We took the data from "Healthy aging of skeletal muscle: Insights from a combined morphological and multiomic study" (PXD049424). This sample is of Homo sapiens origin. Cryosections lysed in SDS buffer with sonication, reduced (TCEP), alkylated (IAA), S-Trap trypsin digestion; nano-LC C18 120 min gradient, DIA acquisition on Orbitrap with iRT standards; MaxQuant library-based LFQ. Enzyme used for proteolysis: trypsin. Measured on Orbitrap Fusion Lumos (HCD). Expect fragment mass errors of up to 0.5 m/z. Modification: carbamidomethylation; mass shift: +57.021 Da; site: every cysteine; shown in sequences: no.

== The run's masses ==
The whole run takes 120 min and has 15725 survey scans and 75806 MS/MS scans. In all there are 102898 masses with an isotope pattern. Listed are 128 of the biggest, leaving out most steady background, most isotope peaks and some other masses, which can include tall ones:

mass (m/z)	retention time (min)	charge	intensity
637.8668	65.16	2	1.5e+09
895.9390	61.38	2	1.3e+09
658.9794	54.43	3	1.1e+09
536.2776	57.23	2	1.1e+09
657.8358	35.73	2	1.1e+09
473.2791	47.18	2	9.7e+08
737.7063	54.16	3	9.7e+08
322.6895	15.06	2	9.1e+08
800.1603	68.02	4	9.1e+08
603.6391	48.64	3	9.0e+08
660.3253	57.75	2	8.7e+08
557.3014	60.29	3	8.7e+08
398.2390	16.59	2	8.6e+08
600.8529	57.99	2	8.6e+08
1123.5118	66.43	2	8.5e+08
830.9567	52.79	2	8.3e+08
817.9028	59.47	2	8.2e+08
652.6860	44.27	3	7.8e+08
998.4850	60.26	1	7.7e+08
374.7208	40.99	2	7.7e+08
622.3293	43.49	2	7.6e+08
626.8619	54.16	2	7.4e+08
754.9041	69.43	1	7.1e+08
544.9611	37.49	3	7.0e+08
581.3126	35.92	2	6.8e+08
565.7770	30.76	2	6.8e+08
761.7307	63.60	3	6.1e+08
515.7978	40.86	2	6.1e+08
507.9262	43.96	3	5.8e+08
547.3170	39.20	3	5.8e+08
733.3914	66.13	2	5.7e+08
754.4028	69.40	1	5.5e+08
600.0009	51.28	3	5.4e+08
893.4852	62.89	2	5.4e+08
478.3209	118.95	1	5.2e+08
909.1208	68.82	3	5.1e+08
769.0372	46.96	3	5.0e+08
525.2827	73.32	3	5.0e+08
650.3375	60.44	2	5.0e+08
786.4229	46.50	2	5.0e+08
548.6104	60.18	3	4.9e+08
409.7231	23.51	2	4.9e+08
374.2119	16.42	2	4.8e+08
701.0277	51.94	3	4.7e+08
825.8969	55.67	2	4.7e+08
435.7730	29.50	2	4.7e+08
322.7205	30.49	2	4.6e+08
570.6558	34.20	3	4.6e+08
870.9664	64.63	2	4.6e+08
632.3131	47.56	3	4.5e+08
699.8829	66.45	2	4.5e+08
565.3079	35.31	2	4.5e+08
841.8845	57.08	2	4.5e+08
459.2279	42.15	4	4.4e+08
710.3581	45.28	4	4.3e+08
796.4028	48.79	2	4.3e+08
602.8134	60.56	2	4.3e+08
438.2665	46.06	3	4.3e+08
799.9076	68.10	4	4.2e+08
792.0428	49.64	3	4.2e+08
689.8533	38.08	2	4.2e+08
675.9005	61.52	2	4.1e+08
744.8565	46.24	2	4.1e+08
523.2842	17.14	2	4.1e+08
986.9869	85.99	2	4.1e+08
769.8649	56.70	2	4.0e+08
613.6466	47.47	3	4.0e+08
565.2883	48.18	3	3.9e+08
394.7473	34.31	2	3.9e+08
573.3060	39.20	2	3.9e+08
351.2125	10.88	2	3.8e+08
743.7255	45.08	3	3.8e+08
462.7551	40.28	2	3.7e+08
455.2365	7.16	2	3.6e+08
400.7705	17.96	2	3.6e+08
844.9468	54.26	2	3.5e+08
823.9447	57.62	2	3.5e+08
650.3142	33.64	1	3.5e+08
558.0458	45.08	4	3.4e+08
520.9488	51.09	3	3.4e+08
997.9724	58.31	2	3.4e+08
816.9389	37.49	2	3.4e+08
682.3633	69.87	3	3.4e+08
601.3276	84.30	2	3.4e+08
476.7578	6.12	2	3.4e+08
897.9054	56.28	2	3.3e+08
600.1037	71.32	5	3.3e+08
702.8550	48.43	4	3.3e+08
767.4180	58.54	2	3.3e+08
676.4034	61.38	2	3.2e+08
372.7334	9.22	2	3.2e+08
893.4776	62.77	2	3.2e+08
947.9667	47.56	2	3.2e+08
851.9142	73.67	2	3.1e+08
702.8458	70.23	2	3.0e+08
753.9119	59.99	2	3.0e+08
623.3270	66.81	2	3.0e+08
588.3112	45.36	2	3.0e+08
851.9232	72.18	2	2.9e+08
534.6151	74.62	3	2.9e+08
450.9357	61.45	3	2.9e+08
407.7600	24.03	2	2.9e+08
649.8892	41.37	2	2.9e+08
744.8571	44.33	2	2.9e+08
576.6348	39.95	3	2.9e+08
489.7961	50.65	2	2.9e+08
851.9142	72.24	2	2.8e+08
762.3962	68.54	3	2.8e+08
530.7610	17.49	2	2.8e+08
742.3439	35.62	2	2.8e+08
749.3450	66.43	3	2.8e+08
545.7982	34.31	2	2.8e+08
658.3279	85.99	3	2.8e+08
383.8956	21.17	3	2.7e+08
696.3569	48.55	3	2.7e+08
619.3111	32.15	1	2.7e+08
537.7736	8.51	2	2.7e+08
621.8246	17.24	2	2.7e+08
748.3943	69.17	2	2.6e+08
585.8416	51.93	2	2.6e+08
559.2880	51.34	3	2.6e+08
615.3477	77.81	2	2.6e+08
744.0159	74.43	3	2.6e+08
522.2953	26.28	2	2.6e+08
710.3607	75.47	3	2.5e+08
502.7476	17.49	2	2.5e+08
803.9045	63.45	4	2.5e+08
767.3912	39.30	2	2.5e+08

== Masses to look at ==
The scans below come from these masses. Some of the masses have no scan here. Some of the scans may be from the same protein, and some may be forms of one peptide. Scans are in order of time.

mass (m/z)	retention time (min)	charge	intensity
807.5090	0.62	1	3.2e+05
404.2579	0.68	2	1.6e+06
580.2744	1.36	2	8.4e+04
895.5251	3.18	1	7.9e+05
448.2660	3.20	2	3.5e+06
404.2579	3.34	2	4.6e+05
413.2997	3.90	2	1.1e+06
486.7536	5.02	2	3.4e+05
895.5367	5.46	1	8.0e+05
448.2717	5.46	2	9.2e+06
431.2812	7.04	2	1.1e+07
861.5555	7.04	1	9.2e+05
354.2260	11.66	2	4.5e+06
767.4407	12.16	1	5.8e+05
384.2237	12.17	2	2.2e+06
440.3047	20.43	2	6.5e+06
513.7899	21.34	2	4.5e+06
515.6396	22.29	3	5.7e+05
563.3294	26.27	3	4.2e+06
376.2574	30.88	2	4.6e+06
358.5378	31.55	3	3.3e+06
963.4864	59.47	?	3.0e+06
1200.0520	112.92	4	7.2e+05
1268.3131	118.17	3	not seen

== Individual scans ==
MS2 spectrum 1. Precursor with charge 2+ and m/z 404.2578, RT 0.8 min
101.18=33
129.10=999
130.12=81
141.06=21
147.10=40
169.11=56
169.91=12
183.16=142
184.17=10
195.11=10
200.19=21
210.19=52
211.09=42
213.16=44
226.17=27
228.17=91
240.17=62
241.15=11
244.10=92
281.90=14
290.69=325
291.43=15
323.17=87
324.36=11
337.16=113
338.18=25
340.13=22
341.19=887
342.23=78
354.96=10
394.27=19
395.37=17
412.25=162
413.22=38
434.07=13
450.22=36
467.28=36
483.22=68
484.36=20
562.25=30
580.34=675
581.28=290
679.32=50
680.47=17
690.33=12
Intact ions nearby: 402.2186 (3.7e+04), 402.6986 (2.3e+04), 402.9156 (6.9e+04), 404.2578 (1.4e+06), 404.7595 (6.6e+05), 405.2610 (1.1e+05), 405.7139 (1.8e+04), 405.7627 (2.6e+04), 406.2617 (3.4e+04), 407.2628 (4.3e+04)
Interpreted peaks:
129.10 → y(1)-H2O
341.19 → y(3)
580.34 → y(6)
290.69 → y(6)++
581.28 → y(6) isotope
412.25 → y(4)
244.10 → y(2)
228.17 → b(2)
323.17 → y(3)-H2O
483.22 → y(5)
210.19 → b(2)-H2O
679.32 → y(7)
147.10 → y(1)
413.22 → y(4) isotope
450.22 → b(5)-NH3
467.28 → b(5)
101.18 → a(1)
226.17 → y(2)-H2O
340.13 → y(7)++
200.19 → a(2)
484.36 → y(5) isotope
680.47 → y(7) isotope
Potential peptides:
* KVPAAPPK - near certain
From: Titin (TTN, Q8WZ42)

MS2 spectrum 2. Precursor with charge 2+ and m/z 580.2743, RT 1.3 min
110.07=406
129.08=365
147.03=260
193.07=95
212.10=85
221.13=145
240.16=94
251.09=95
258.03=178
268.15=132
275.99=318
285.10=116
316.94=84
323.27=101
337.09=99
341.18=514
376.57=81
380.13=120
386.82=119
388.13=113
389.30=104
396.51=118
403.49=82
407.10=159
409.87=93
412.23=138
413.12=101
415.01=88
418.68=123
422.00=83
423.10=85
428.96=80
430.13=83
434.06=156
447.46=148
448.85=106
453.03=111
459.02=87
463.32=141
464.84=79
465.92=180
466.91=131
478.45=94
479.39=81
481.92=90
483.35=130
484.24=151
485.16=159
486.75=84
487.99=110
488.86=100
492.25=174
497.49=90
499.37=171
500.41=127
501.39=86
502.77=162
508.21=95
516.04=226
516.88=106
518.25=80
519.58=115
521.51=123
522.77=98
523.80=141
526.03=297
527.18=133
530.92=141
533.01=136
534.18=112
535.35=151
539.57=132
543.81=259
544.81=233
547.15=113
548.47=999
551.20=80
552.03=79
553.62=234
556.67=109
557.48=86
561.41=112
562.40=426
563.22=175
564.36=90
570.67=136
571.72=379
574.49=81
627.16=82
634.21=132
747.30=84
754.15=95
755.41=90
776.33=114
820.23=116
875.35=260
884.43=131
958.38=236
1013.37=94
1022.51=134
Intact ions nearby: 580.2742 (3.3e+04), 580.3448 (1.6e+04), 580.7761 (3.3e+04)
Interpreted peaks:
129.08 → y(1)-H2O
275.99 → y(2)
526.03 → b(4)
147.03 → y(1)
875.35 → y(7)
533.01 → y(4)
1022.51 → y(8)
527.18 → b(4) isotope
634.21 → y(5)
884.43 → b(7)
285.10 → b(2)
508.21 → b(4)-H2O
1013.37 → b(8)
747.30 → y(6)
627.16 → b(5)
428.96 → y(7)-H2O++
Potential peptides:
* HM(ox)QITQEEK - near certain
From: Titin (TTN, Q8WZ42)

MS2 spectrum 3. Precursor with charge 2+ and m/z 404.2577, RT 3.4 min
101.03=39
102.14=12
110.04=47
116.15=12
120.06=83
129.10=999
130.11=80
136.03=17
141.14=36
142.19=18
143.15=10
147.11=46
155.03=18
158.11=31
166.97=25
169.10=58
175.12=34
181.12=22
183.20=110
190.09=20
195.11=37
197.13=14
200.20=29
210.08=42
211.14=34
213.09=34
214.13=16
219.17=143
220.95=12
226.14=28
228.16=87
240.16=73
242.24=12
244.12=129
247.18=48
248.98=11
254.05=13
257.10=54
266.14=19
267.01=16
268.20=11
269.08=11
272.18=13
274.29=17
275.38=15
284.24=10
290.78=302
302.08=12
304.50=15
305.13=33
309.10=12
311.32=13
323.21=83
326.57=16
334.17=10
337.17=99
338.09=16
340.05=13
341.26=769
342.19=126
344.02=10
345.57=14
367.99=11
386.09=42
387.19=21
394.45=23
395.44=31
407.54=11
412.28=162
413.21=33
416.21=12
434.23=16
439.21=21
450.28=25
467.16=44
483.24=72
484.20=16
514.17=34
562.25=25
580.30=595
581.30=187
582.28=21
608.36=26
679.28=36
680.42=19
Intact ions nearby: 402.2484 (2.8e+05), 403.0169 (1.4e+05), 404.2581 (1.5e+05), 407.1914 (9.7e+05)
The same precursor as scan 1, but 3 min later. The peaks in common include scan 1's b(2), y(1), y(2), y(3), y(4), y(5), y(6) and y(6)++.
Interpreted peaks:
129.10 → y(1)-H2O
341.26 → y(3)
580.30 → y(6)
290.78 → y(6)++
581.30 → y(6) isotope
412.28 → y(4)
244.12 → y(2)
228.16 → b(2)
323.21 → y(3)-H2O
483.24 → y(5)
147.11 → y(1)
210.08 → b(2)-H2O
101.03 → a(1)
413.21 → y(4) isotope
200.20 → a(2)
226.14 → y(2)-H2O
450.28 → b(5)-NH3
484.20 → y(5) isotope
Potential peptides:
* KVPAAPPK - near certain
From: Titin (TTN, Q8WZ42)

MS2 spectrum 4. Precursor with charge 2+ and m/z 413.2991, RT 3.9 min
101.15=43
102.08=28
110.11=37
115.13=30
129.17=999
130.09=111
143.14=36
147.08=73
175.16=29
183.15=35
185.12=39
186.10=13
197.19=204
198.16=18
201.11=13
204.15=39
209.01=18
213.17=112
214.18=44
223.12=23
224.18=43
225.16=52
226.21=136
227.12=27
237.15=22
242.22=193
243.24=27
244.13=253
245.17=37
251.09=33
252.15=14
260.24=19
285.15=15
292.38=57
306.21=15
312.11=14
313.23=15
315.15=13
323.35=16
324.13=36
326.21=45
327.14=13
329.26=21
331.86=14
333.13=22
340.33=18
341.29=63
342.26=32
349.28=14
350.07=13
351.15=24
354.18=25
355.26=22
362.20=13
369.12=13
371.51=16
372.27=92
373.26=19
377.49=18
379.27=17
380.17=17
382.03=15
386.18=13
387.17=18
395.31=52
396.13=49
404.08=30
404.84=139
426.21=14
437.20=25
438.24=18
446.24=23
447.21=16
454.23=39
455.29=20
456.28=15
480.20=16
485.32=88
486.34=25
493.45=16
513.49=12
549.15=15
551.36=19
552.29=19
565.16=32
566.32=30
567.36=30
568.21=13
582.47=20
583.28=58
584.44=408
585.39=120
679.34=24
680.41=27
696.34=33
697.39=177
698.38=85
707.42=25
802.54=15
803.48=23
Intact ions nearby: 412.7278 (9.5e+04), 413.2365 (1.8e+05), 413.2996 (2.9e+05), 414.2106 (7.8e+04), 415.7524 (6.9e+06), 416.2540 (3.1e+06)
Interpreted peaks:
129.17 → y(1)-H2O
584.44 → y(5)
244.13 → y(2)
242.22 → b(2)
697.39 → y(6)
226.21 → y(2)-H2O
585.39 → y(5) isotope
372.27 → y(3)
485.32 → y(4)
698.38 → y(6) isotope
147.08 → y(1)
341.29 → b(3)
225.16 → b(2)-NH3
224.18 → b(2)-H2O
101.15 → a(1)
324.13 → b(3)-NH3
567.36 → y(5)-NH3
486.34 → y(4) isotope
373.26 → y(3) isotope
568.21 → y(5)-NH3 isotope
Potential peptides:
* KIVLKPK - near certain
From: Titin (TTN, Q8WZ42)

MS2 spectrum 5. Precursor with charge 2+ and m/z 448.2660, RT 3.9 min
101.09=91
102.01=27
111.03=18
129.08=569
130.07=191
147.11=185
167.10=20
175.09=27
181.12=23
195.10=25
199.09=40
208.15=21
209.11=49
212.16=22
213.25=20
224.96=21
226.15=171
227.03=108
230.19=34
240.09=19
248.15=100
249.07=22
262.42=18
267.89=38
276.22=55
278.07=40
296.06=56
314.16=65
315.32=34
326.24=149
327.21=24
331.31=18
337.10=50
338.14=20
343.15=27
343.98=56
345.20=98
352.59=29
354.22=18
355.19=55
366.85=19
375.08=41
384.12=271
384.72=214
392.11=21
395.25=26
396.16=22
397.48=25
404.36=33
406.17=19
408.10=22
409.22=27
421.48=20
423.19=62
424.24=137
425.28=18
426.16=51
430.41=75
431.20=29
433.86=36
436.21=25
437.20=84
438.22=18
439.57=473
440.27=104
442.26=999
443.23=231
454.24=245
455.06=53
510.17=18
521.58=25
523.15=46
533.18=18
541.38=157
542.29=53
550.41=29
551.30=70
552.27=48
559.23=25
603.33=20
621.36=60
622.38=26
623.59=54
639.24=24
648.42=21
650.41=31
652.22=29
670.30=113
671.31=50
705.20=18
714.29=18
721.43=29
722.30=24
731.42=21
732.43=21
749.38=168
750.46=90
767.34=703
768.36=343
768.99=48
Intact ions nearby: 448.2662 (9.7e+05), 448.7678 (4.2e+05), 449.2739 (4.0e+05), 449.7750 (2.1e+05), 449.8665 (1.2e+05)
Interpreted peaks:
442.26 → y(4)
767.34 → y(7)
129.08 → y(1)-H2O
439.57 → prec-H2O++
768.36 → y(7) isotope
384.12 → y(7)++
454.24 → b(4)
443.23 → y(4) isotope
147.11 → y(1)
226.15 → b(2)
749.38 → b(7)
541.38 → y(5)
424.24 → y(4)-H2O
670.30 → y(6)
248.15 → y(2)
345.20 → y(3)
101.09 → a(1)
750.46 → b(7) isotope
437.20 → b(4)-NH3
551.30 → b(5)
355.19 → b(3)
455.06 → b(4) isotope
542.29 → y(5) isotope
337.10 → b(3)-H2O
671.31 → y(6) isotope
209.11 → b(2)-NH3
436.21 → b(4)-H2O
732.43 → b(7)-NH3
648.42 → b(6)
731.42 → b(7)-H2O
208.15 → b(2)-H2O
438.22 → b(4)-NH3 isotope
Potential peptides:
* KPEVPPTK - near certain
From: Titin (TTN, Q8WZ42)

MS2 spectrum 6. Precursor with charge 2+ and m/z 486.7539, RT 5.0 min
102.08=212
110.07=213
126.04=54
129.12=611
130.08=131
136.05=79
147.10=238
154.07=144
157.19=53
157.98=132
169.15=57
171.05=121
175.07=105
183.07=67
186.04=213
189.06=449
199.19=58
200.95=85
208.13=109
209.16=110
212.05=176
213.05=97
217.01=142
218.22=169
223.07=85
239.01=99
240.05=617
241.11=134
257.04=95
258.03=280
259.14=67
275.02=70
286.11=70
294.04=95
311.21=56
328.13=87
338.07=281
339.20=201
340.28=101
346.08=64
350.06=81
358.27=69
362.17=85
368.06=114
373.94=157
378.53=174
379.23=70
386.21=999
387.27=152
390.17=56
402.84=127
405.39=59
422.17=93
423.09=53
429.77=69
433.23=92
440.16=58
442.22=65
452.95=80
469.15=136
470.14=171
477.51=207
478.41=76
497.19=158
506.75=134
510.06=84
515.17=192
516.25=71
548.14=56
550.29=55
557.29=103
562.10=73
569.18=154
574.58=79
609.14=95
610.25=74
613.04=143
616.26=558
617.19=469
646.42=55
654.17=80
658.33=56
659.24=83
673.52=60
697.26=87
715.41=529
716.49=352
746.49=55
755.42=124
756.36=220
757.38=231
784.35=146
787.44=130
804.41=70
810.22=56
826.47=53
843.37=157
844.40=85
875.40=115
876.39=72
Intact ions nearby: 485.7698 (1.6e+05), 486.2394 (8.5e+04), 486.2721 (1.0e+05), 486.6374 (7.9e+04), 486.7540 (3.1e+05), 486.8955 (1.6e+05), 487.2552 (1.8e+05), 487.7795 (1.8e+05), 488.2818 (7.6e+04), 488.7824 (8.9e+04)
Interpreted peaks:
386.21 → y(4)
240.05 → b(2)-H2O
129.12 → y(1)-H2O
616.26 → y(6)
715.41 → y(7)
258.03 → b(2)
147.10 → y(1)
102.08 → a(1)
515.17 → y(5)
218.22 → y(2)
497.19 → y(5)-H2O
843.37 → y(8)
569.18 → b(5)-H2O
387.27 → y(4) isotope
422.17 → y(8)++
844.40 → y(8) isotope
516.25 → y(5) isotope
358.27 → y(7)++
440.16 → b(4)-H2O
Potential peptides:
* EQVTEPAAK - near certain
From: Titin (TTN, Q8WZ42)

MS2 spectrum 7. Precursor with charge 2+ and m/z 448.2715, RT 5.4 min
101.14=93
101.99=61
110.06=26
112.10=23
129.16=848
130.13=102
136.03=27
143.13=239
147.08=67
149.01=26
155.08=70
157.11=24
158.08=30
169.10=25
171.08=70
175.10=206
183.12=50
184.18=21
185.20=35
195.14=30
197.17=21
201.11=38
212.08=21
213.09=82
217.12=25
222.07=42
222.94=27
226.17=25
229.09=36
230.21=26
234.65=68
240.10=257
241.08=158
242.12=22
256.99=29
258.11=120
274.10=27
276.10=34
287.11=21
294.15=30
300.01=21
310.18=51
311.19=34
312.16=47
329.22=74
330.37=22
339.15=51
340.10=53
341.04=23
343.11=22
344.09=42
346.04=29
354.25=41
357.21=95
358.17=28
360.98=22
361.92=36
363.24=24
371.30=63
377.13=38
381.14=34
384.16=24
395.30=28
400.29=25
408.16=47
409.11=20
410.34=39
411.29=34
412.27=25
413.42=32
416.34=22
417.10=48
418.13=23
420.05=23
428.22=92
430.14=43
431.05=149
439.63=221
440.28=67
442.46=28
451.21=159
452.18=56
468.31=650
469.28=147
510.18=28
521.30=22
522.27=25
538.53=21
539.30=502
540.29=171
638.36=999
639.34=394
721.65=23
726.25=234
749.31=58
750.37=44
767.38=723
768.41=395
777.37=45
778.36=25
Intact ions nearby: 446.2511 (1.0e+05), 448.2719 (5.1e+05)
Interpreted peaks:
638.36 → y(6)
767.38 → y(7)
468.31 → y(4)
539.30 → y(5)
768.41 → y(7) isotope
639.34 → y(6) isotope
240.10 → b(2)-H2O
175.10 → y(1)
540.29 → y(5) isotope
451.21 → y(4)-NH3
469.28 → y(4) isotope
258.11 → b(2)
357.21 → b(3)
101.14 → a(1)
428.22 → b(4)
329.22 → a(3)
371.30 → y(3)
452.18 → y(4)-NH3 isotope
340.10 → b(3)-NH3
339.15 → b(3)-H2O
158.08 → y(1)-NH3
358.17 → b(3) isotope
274.10 → y(2)
522.27 → y(5)-NH3
157.11 → y(1)-H2O
Potential peptides:
* KEVAPPVR - near certain
From: Titin (TTN, Q8WZ42)

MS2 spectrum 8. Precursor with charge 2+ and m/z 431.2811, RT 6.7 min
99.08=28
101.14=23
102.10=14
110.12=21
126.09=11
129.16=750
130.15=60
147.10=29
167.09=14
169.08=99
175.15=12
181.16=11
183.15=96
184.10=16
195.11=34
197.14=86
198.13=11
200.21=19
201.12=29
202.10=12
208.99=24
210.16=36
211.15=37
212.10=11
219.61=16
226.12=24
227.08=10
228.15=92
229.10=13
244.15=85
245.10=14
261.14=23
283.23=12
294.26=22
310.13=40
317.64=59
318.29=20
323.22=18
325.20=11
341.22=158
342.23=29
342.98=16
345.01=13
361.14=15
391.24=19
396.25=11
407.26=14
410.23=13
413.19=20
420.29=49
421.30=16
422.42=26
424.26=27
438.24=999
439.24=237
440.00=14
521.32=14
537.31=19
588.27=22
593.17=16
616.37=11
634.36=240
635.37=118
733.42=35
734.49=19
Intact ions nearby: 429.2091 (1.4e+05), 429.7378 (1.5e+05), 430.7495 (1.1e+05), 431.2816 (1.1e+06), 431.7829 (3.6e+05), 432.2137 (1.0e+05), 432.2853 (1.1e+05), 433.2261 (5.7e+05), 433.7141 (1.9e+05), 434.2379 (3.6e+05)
Interpreted peaks:
438.24 → y(4)
129.16 → y(1)-H2O
634.36 → y(6)
439.24 → y(4) isotope
341.22 → y(3)
635.37 → y(6) isotope
228.15 → b(2)
244.15 → y(2)
317.64 → y(6)++
420.29 → y(4)-H2O
211.15 → b(2)-NH3
210.16 → b(2)-H2O
733.42 → y(7)
147.10 → y(1)
424.26 → b(4)
422.42 → prec-H2O++
226.12 → y(2)-H2O
101.14 → a(1)
734.49 → y(7) isotope
421.30 → y(4)-H2O isotope
Potential peptides:
* KVPVPPPK - near certain
From: Titin (TTN, Q8WZ42)

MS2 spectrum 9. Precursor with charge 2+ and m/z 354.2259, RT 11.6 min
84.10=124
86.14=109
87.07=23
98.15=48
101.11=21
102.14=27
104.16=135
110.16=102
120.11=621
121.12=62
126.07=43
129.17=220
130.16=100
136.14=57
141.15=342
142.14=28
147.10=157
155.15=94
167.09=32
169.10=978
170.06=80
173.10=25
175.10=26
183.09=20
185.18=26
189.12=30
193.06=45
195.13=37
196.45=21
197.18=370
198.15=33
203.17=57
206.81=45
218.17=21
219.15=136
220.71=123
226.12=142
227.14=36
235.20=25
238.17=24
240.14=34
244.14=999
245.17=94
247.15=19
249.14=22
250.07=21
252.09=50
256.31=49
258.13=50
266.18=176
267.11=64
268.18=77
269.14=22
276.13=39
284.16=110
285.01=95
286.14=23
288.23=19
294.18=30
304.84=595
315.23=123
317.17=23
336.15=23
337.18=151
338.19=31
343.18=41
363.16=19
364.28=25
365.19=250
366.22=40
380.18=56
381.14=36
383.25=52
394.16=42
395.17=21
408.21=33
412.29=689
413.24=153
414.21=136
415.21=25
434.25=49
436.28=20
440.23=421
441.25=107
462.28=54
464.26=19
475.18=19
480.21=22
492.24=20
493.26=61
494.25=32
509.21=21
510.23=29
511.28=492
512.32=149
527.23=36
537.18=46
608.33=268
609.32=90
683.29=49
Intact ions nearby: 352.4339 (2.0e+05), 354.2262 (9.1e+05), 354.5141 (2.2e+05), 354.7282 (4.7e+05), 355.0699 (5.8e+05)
Interpreted peaks:
244.14 → y(2)
169.10 → a(2)
304.84 → y(6)++
511.28 → y(5)
440.23 → y(4)
197.18 → b(2)
608.33 → y(6)
365.19 → b(4)
129.17 → y(1)-H2O
147.10 → y(1)
337.18 → a(4)
512.32 → y(5) isotope
226.12 → y(2)-H2O
220.71 → y(4)++
441.25 → y(4) isotope
609.32 → y(6) isotope
268.18 → b(3)
343.18 → y(3)
366.22 → b(4) isotope
240.14 → a(3)
464.26 → b(5)
Potential peptides:
* VPAPVPK - likely
* VPVPAPK - long shot
More than one sequence is compatible with the scan.
From: Titin (TTN, Q8WZ42), if the peptide is right

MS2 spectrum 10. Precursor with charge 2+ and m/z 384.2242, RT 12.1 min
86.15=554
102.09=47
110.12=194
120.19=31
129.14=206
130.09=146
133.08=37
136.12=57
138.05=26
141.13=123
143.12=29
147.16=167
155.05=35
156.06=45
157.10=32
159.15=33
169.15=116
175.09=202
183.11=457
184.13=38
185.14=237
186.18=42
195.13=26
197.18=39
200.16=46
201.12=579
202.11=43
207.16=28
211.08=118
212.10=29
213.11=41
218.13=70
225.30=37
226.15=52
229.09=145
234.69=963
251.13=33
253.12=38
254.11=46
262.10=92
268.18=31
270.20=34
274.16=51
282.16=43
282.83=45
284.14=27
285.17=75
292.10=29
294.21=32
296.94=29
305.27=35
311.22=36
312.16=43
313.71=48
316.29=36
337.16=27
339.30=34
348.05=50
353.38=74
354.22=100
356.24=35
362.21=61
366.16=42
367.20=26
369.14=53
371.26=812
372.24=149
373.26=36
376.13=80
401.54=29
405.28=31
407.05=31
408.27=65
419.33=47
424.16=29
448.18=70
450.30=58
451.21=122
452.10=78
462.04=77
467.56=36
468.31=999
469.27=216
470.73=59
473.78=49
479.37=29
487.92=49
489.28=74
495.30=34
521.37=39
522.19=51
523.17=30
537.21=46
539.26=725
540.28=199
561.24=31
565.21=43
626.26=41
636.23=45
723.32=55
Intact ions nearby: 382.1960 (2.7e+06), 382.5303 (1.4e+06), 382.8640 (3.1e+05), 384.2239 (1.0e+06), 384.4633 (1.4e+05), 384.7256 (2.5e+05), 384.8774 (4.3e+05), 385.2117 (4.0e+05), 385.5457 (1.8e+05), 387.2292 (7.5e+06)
Relative to scan 7, this peptide measures about 128.09 Da lighter. Recurring here: that scan's y(1), y(2), y(3), y(4) and y(5). Shifted by that mass: that scan's b(3) to 229.09 (b(2) here).
Interpreted peaks:
468.31 → y(4)
234.69 → y(4)++
371.26 → y(3)
539.26 → y(5)
201.12 → a(2)
469.27 → y(4) isotope
175.09 → y(1)
540.28 → y(5) isotope
372.24 → y(3) isotope
229.09 → b(2)
451.21 → y(4)-NH3
211.08 → b(2)-H2O
354.22 → y(3)-NH3
274.16 → y(2)
102.09 → a(1)
282.16 → b(3)-H2O
Potential peptides:
* EVAPPVR - near certain
From: Titin (TTN, Q8WZ42)

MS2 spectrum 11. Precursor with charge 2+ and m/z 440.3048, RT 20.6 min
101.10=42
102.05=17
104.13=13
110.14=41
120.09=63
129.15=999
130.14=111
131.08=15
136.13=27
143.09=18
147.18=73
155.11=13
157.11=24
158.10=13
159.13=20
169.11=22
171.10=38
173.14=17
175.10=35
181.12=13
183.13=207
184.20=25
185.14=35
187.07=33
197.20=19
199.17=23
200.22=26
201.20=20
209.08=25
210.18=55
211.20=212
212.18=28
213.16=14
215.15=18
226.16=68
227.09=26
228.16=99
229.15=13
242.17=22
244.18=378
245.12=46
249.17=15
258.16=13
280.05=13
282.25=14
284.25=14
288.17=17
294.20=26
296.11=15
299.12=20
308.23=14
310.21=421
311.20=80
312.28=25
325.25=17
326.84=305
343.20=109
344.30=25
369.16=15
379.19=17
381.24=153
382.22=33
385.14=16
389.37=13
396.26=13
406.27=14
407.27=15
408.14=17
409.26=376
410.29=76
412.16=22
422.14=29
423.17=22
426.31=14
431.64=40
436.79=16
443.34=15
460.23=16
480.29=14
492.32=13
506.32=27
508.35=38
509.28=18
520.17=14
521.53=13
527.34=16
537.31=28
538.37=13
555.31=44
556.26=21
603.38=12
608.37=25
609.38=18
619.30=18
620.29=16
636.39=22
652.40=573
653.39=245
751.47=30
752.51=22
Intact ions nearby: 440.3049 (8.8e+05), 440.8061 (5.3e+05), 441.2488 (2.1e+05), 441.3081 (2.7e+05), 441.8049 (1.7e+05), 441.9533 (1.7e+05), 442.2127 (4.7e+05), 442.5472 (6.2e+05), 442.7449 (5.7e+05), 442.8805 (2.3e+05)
Interpreted peaks:
129.15 → y(1)-H2O
652.40 → y(6)
244.18 → y(2)
326.84 → y(6)++
653.39 → y(6) isotope
211.20 → b(2)-NH3
343.20 → y(3)
228.16 → b(2)
147.18 → y(1)
226.16 → y(2)-H2O
210.18 → b(2)-H2O
555.31 → y(5)
101.10 → a(1)
751.47 → y(7)
537.31 → b(5)
200.22 → a(2)
636.39 → b(6)
556.26 → y(5) isotope
Potential peptides:
* KVPLVVPK - near certain
From: Titin (TTN, Q8WZ42)

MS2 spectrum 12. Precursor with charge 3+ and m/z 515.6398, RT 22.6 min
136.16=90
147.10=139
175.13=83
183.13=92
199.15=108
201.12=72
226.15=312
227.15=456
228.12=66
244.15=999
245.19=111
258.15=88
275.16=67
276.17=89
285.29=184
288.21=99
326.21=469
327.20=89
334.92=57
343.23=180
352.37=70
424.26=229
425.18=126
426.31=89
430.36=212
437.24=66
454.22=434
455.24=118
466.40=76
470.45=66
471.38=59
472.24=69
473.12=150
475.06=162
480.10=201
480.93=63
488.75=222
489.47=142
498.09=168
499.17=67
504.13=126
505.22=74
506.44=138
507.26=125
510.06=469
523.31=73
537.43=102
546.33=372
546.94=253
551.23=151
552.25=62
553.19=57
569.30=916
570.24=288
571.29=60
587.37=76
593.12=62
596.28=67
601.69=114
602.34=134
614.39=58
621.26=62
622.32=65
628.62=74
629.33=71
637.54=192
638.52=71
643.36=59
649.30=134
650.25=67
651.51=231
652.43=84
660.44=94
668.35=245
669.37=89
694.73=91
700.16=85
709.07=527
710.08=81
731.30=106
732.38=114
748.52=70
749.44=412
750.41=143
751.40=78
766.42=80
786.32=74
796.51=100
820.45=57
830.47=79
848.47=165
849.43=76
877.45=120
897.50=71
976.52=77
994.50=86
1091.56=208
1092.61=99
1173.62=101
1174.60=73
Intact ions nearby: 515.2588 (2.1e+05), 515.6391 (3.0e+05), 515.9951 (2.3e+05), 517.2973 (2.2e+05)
Against scan 5, the neutral mass is about 649.38 Da heavier. Shared peaks include that scan's b(2), b(4), b(7) and y(1). Moved by the same mass, divided by the ion's charge: that scan's y(2) to 897.50 (y(8) here), y(3) to 994.50 (y(9) here), y(4) to 1091.56 (y(10) here), y(7)++ to 709.07 (y(13)++ here).
Interpreted peaks:
244.15 → y(2)
569.30 → y(5)
709.07 → y(13)++
326.21 → b(9)+++ or y(3)-NH3
227.15 → y(2)-NH3
454.22 → b(4)
749.44 → b(7)
546.33 → y(10)++
226.15 → b(2)
570.24 → y(5) isotope
668.35 → y(6)
651.51 → b(12)++ or y(12)-H2O++
488.75 → b(9)++ or y(9)-H2O++
430.36 → b(8)-H2O++
1091.56 → y(10)
285.29 → y(5)++
343.23 → y(3)
498.09 → y(9)++
551.23 → b(5) or y(5)-H2O
750.41 → b(7) isotope
147.10 → y(1)
602.34 → b(11)++
877.45 → b(8)
537.43 → b(10)++ or y(10)-H2O++
1173.62 → y(11)-NH3
796.51 → y(7)
1092.61 → y(10) isotope
660.44 → y(12)++
276.17 → b(5)++
669.37 → y(6) isotope
994.50 → y(9)
700.16 → b(13)++ or y(13)-H2O++
976.52 → b(9)
523.31 → a(5)
1174.60 → y(11)-NH3 isotope
897.50 → y(8)
472.24 → y(4)
437.24 → b(4)-NH3
Potential peptides:
* KPEVPPTKVPEVPK - near certain
From: Titin (TTN, Q8WZ42)

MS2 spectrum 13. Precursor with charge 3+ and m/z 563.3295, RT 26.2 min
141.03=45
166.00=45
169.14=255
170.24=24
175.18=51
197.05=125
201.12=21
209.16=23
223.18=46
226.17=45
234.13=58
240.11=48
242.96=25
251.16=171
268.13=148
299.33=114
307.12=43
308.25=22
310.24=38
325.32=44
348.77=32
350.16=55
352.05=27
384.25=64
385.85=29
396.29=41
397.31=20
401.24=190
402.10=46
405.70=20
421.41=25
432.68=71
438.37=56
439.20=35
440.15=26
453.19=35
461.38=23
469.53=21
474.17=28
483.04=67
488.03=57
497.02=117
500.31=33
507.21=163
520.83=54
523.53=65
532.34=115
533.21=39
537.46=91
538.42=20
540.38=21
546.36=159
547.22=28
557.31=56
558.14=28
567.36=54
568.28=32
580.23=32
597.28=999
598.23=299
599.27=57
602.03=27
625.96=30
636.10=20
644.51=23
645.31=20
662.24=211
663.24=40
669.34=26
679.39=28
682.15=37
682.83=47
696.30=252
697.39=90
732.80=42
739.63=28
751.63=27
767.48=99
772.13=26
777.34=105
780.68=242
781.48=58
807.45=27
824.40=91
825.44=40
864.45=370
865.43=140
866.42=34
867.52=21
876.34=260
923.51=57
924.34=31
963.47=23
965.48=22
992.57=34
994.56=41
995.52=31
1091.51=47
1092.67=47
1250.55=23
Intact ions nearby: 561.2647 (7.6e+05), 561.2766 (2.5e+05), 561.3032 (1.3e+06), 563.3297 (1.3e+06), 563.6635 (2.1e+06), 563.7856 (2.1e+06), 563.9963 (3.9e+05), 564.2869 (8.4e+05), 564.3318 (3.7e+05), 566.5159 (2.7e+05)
Interpreted peaks:
597.28 → y(5)
864.45 → y(8)
598.23 → y(5) isotope
696.30 → b(6) or y(6)
780.68 → y(14)++
401.24 → y(3)
546.36 → b(10)++
865.43 → y(8) isotope
497.02 → y(9)++ or b(9)++
299.33 → y(5)++
767.48 → y(7)
537.46 → b(10)-H2O++
824.40 → b(7)
432.68 → y(8)++
438.37 → b(4)
567.36 → b(5)
1091.51 → b(10)
402.10 → y(3) isotope
226.17 → b(2)
307.12 → b(3)-H2O
825.44 → b(7) isotope
500.31 → y(4)
580.23 → y(5)-NH3
1250.55 → y(11)
Potential peptides:
* KPVLEEKPAVPVPER - near certain
From: Titin (TTN, Q8WZ42)

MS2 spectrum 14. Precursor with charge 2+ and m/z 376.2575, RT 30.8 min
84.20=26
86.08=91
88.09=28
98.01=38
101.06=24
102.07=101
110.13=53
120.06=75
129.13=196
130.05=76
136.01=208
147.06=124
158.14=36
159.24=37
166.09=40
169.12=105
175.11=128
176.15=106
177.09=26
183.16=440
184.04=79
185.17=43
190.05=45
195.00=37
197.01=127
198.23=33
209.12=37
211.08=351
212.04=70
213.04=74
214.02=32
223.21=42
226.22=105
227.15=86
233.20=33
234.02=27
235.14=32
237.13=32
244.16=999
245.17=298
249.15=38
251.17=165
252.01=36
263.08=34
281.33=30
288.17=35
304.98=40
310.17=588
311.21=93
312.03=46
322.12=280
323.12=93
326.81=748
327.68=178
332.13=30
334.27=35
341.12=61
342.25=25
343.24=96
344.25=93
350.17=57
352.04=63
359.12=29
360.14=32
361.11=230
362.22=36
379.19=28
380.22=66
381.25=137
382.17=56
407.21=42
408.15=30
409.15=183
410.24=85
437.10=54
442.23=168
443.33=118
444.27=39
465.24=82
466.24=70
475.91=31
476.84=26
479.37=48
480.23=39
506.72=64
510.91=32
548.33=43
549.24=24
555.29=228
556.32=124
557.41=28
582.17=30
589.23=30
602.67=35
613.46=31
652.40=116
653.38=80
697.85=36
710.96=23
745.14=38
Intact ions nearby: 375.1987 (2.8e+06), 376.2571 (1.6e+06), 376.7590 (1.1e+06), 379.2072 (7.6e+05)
Relative to scan 11, the neutral mass is about 128.09 Da lighter. Shared peaks include that scan's y(1), y(2), y(3), y(5), y(6) and y(6)++. Shifted by that mass: scan 11's b(5) to 409.15 (b(4) here).
Interpreted peaks:
244.16 → y(2)
326.81 → y(6)++
310.17 → b(3)
555.29 → y(5)
129.13 → y(1)-H2O
409.15 → b(4)
442.23 → y(4)
381.25 → a(4)
197.01 → b(2)
147.06 → y(1)
652.40 → y(6)
169.12 → a(2)
343.24 → y(3)
86.08 → imm. L/I
Potential peptides:
* VPLVVPK - near certain
From: Titin (TTN, Q8WZ42)

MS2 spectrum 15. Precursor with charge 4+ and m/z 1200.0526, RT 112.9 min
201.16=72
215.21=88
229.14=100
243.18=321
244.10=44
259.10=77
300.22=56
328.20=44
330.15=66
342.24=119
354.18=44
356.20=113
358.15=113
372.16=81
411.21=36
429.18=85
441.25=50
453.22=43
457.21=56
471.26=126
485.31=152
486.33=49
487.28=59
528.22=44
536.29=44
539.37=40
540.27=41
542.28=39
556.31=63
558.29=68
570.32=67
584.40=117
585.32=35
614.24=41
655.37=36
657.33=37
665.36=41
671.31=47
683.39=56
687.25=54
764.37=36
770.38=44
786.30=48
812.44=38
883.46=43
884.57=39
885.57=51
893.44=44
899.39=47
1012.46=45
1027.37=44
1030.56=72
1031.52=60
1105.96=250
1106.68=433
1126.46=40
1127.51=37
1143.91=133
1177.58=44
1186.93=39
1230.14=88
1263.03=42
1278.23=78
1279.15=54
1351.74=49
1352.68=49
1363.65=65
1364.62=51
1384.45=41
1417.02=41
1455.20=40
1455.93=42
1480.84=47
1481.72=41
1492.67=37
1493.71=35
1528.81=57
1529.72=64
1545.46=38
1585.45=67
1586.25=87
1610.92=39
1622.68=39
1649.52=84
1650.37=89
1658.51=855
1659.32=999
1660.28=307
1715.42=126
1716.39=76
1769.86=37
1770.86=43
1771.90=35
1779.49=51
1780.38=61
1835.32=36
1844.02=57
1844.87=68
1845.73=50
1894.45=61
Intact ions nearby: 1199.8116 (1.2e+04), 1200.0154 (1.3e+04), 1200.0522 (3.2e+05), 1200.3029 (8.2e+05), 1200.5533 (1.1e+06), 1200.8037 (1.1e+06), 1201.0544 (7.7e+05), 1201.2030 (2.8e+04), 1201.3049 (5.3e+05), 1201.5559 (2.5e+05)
Interpreted peaks:
1658.51 → y(26)++
243.18 → b(2)
1105.96 → y(26)+++
485.31 → b(4)
1143.91 → y(27)+++
342.24 → b(6)++
584.40 → b(5)
356.20 → b(3)
215.21 → a(2)
1649.52 → y(26)-H2O++
1278.23 → y(20)++
1030.56 → y(8)
1363.65 → y(11)
1031.52 → y(8) isotope
1844.02 → y(29)++
683.39 → b(6)
1779.49 → y(28)++
1364.62 → y(11) isotope
486.33 → b(4) isotope
1480.84 → y(23)++
1177.58 → y(9)
536.29 → y(4)
328.20 → a(3)
893.44 → y(7)
883.46 → b(8)
812.44 → b(7)
1492.67 → y(12)
764.37 → y(6)
585.32 → b(5) isotope
1493.71 → y(12) isotope
Potential peptides:
* LELEVVEAEVEEIPEEEEFHEVEEYFEEGEFHEVEEFIK - near certain
From: Titin (TTN, Q8WZ42)

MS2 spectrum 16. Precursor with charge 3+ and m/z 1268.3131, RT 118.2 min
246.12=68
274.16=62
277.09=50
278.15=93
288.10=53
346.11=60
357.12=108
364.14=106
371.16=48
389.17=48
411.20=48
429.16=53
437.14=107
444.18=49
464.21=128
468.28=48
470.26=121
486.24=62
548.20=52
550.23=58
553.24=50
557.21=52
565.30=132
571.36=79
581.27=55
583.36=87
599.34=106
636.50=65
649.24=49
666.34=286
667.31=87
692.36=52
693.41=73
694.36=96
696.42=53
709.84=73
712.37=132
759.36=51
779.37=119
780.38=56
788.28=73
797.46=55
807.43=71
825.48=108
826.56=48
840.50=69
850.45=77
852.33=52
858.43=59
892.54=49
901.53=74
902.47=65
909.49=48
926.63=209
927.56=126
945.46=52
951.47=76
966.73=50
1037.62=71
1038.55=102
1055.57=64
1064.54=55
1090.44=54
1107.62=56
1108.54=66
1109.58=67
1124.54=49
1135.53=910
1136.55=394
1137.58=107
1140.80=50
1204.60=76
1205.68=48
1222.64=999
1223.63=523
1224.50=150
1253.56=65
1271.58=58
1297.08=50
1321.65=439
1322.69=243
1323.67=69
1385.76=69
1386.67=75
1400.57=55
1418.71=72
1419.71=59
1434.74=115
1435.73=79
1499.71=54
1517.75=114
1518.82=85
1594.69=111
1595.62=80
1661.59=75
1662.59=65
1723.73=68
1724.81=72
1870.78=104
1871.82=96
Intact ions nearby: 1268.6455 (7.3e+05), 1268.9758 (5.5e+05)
Interpreted peaks:
1222.64 → y(11)
1135.53 → y(10)
1223.63 → y(11) isotope
1321.65 → y(12)
1136.55 → y(10) isotope
666.34 → y(5)
1322.69 → y(12) isotope
926.63 → b(8)
712.37 → b(6)
565.30 → y(4)
464.21 → y(3)
927.56 → b(8) isotope
779.37 → y(6)
1434.74 → y(13)
1517.75 → b(13)
1594.69 → y(14)
357.12 → b(6)++
825.48 → b(7)
599.34 → b(5)
1870.78 → y(16)
1038.55 → y(9)
694.36 → b(6)-H2O
1871.82 → y(16) isotope
278.15 → y(2)
667.31 → y(5) isotope
1518.82 → b(13) isotope
1595.62 → y(14) isotope
1435.73 → y(13) isotope
571.36 → a(5)
850.45 → y(7)
1204.60 → y(11)-H2O
951.47 → y(8)
709.84 → b(12)++
1418.71 → b(12)
1724.81 → y(15) isotope
807.43 → b(7)-H2O
1037.62 → b(9)-H2O
1723.73 → y(15)
1253.56 → b(11)-H2O
636.50 → b(11)++
1055.57 → b(9)
486.24 → b(4)
1419.71 → b(12) isotope
1271.58 → b(11)
780.38 → y(6) isotope
797.46 → a(7)
581.27 → b(5)-H2O
1499.71 → b(13)-H2O
548.20 → y(4)-NH3
759.36 → b(13)++
1124.54 → b(10)-H2O
649.24 → y(5)-NH3
909.49 → b(8)-NH3
371.16 → b(3)
468.28 → b(4)-H2O
1205.68 → y(11)-H2O isotope
826.56 → b(7) isotope
Potential peptides:
* EIKDIILTESEFVGSSAIFECLVSPSTAITTWMK - near certain
From: Titin (TTN, Q8WZ42)

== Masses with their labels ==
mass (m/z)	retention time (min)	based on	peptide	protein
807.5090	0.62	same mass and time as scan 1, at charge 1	KVPAAPPK	TTN
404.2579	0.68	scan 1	KVPAAPPK	TTN
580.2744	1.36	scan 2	HM(ox)QITQEEK	TTN
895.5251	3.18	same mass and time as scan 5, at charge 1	KPEVPPTK	TTN
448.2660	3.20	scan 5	KPEVPPTK	TTN
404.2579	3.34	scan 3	KVPAAPPK	TTN
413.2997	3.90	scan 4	KIVLKPK	TTN
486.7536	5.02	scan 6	EQVTEPAAK	TTN
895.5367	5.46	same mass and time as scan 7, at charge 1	KEVAPPVR	TTN
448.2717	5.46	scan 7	KEVAPPVR	TTN
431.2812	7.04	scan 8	KVPVPPPK	TTN
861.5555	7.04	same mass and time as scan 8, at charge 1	KVPVPPPK	TTN
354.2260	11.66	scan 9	VPAPVPK (uncertain)	TTN, if the peptide is right
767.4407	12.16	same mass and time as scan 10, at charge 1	EVAPPVR	TTN
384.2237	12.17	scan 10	EVAPPVR	TTN
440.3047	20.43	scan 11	KVPLVVPK	TTN
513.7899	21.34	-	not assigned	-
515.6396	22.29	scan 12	KPEVPPTKVPEVPK	TTN
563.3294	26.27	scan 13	KPVLEEKPAVPVPER	TTN
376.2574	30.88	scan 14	VPLVVPK	TTN
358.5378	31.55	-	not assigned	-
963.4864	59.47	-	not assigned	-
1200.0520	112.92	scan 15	LELEVVEAEVEEIPEEEEFHEVEEYFEEGEFHEVEEFIK	TTN
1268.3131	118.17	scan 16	EIKDIILTESEFVGSSAIFECLVSPSTAITTWMK	TTN

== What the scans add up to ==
- Scans 1, 2, 3, 4, 5, 6, 7, 8, 10, 11, 12, 13, 14, 15 and 16: 14 peptides of Titin (TTN, Q8WZ42). These scans cover residues 10488-10494, 10567-10575, 10788-10796, 10815-10822, 11292-11330, 11464-11485, 11520-11527, 11660-11667, 11708-11722 and 12047-12080 of its 34350 residues. Scan 9 may belong here too.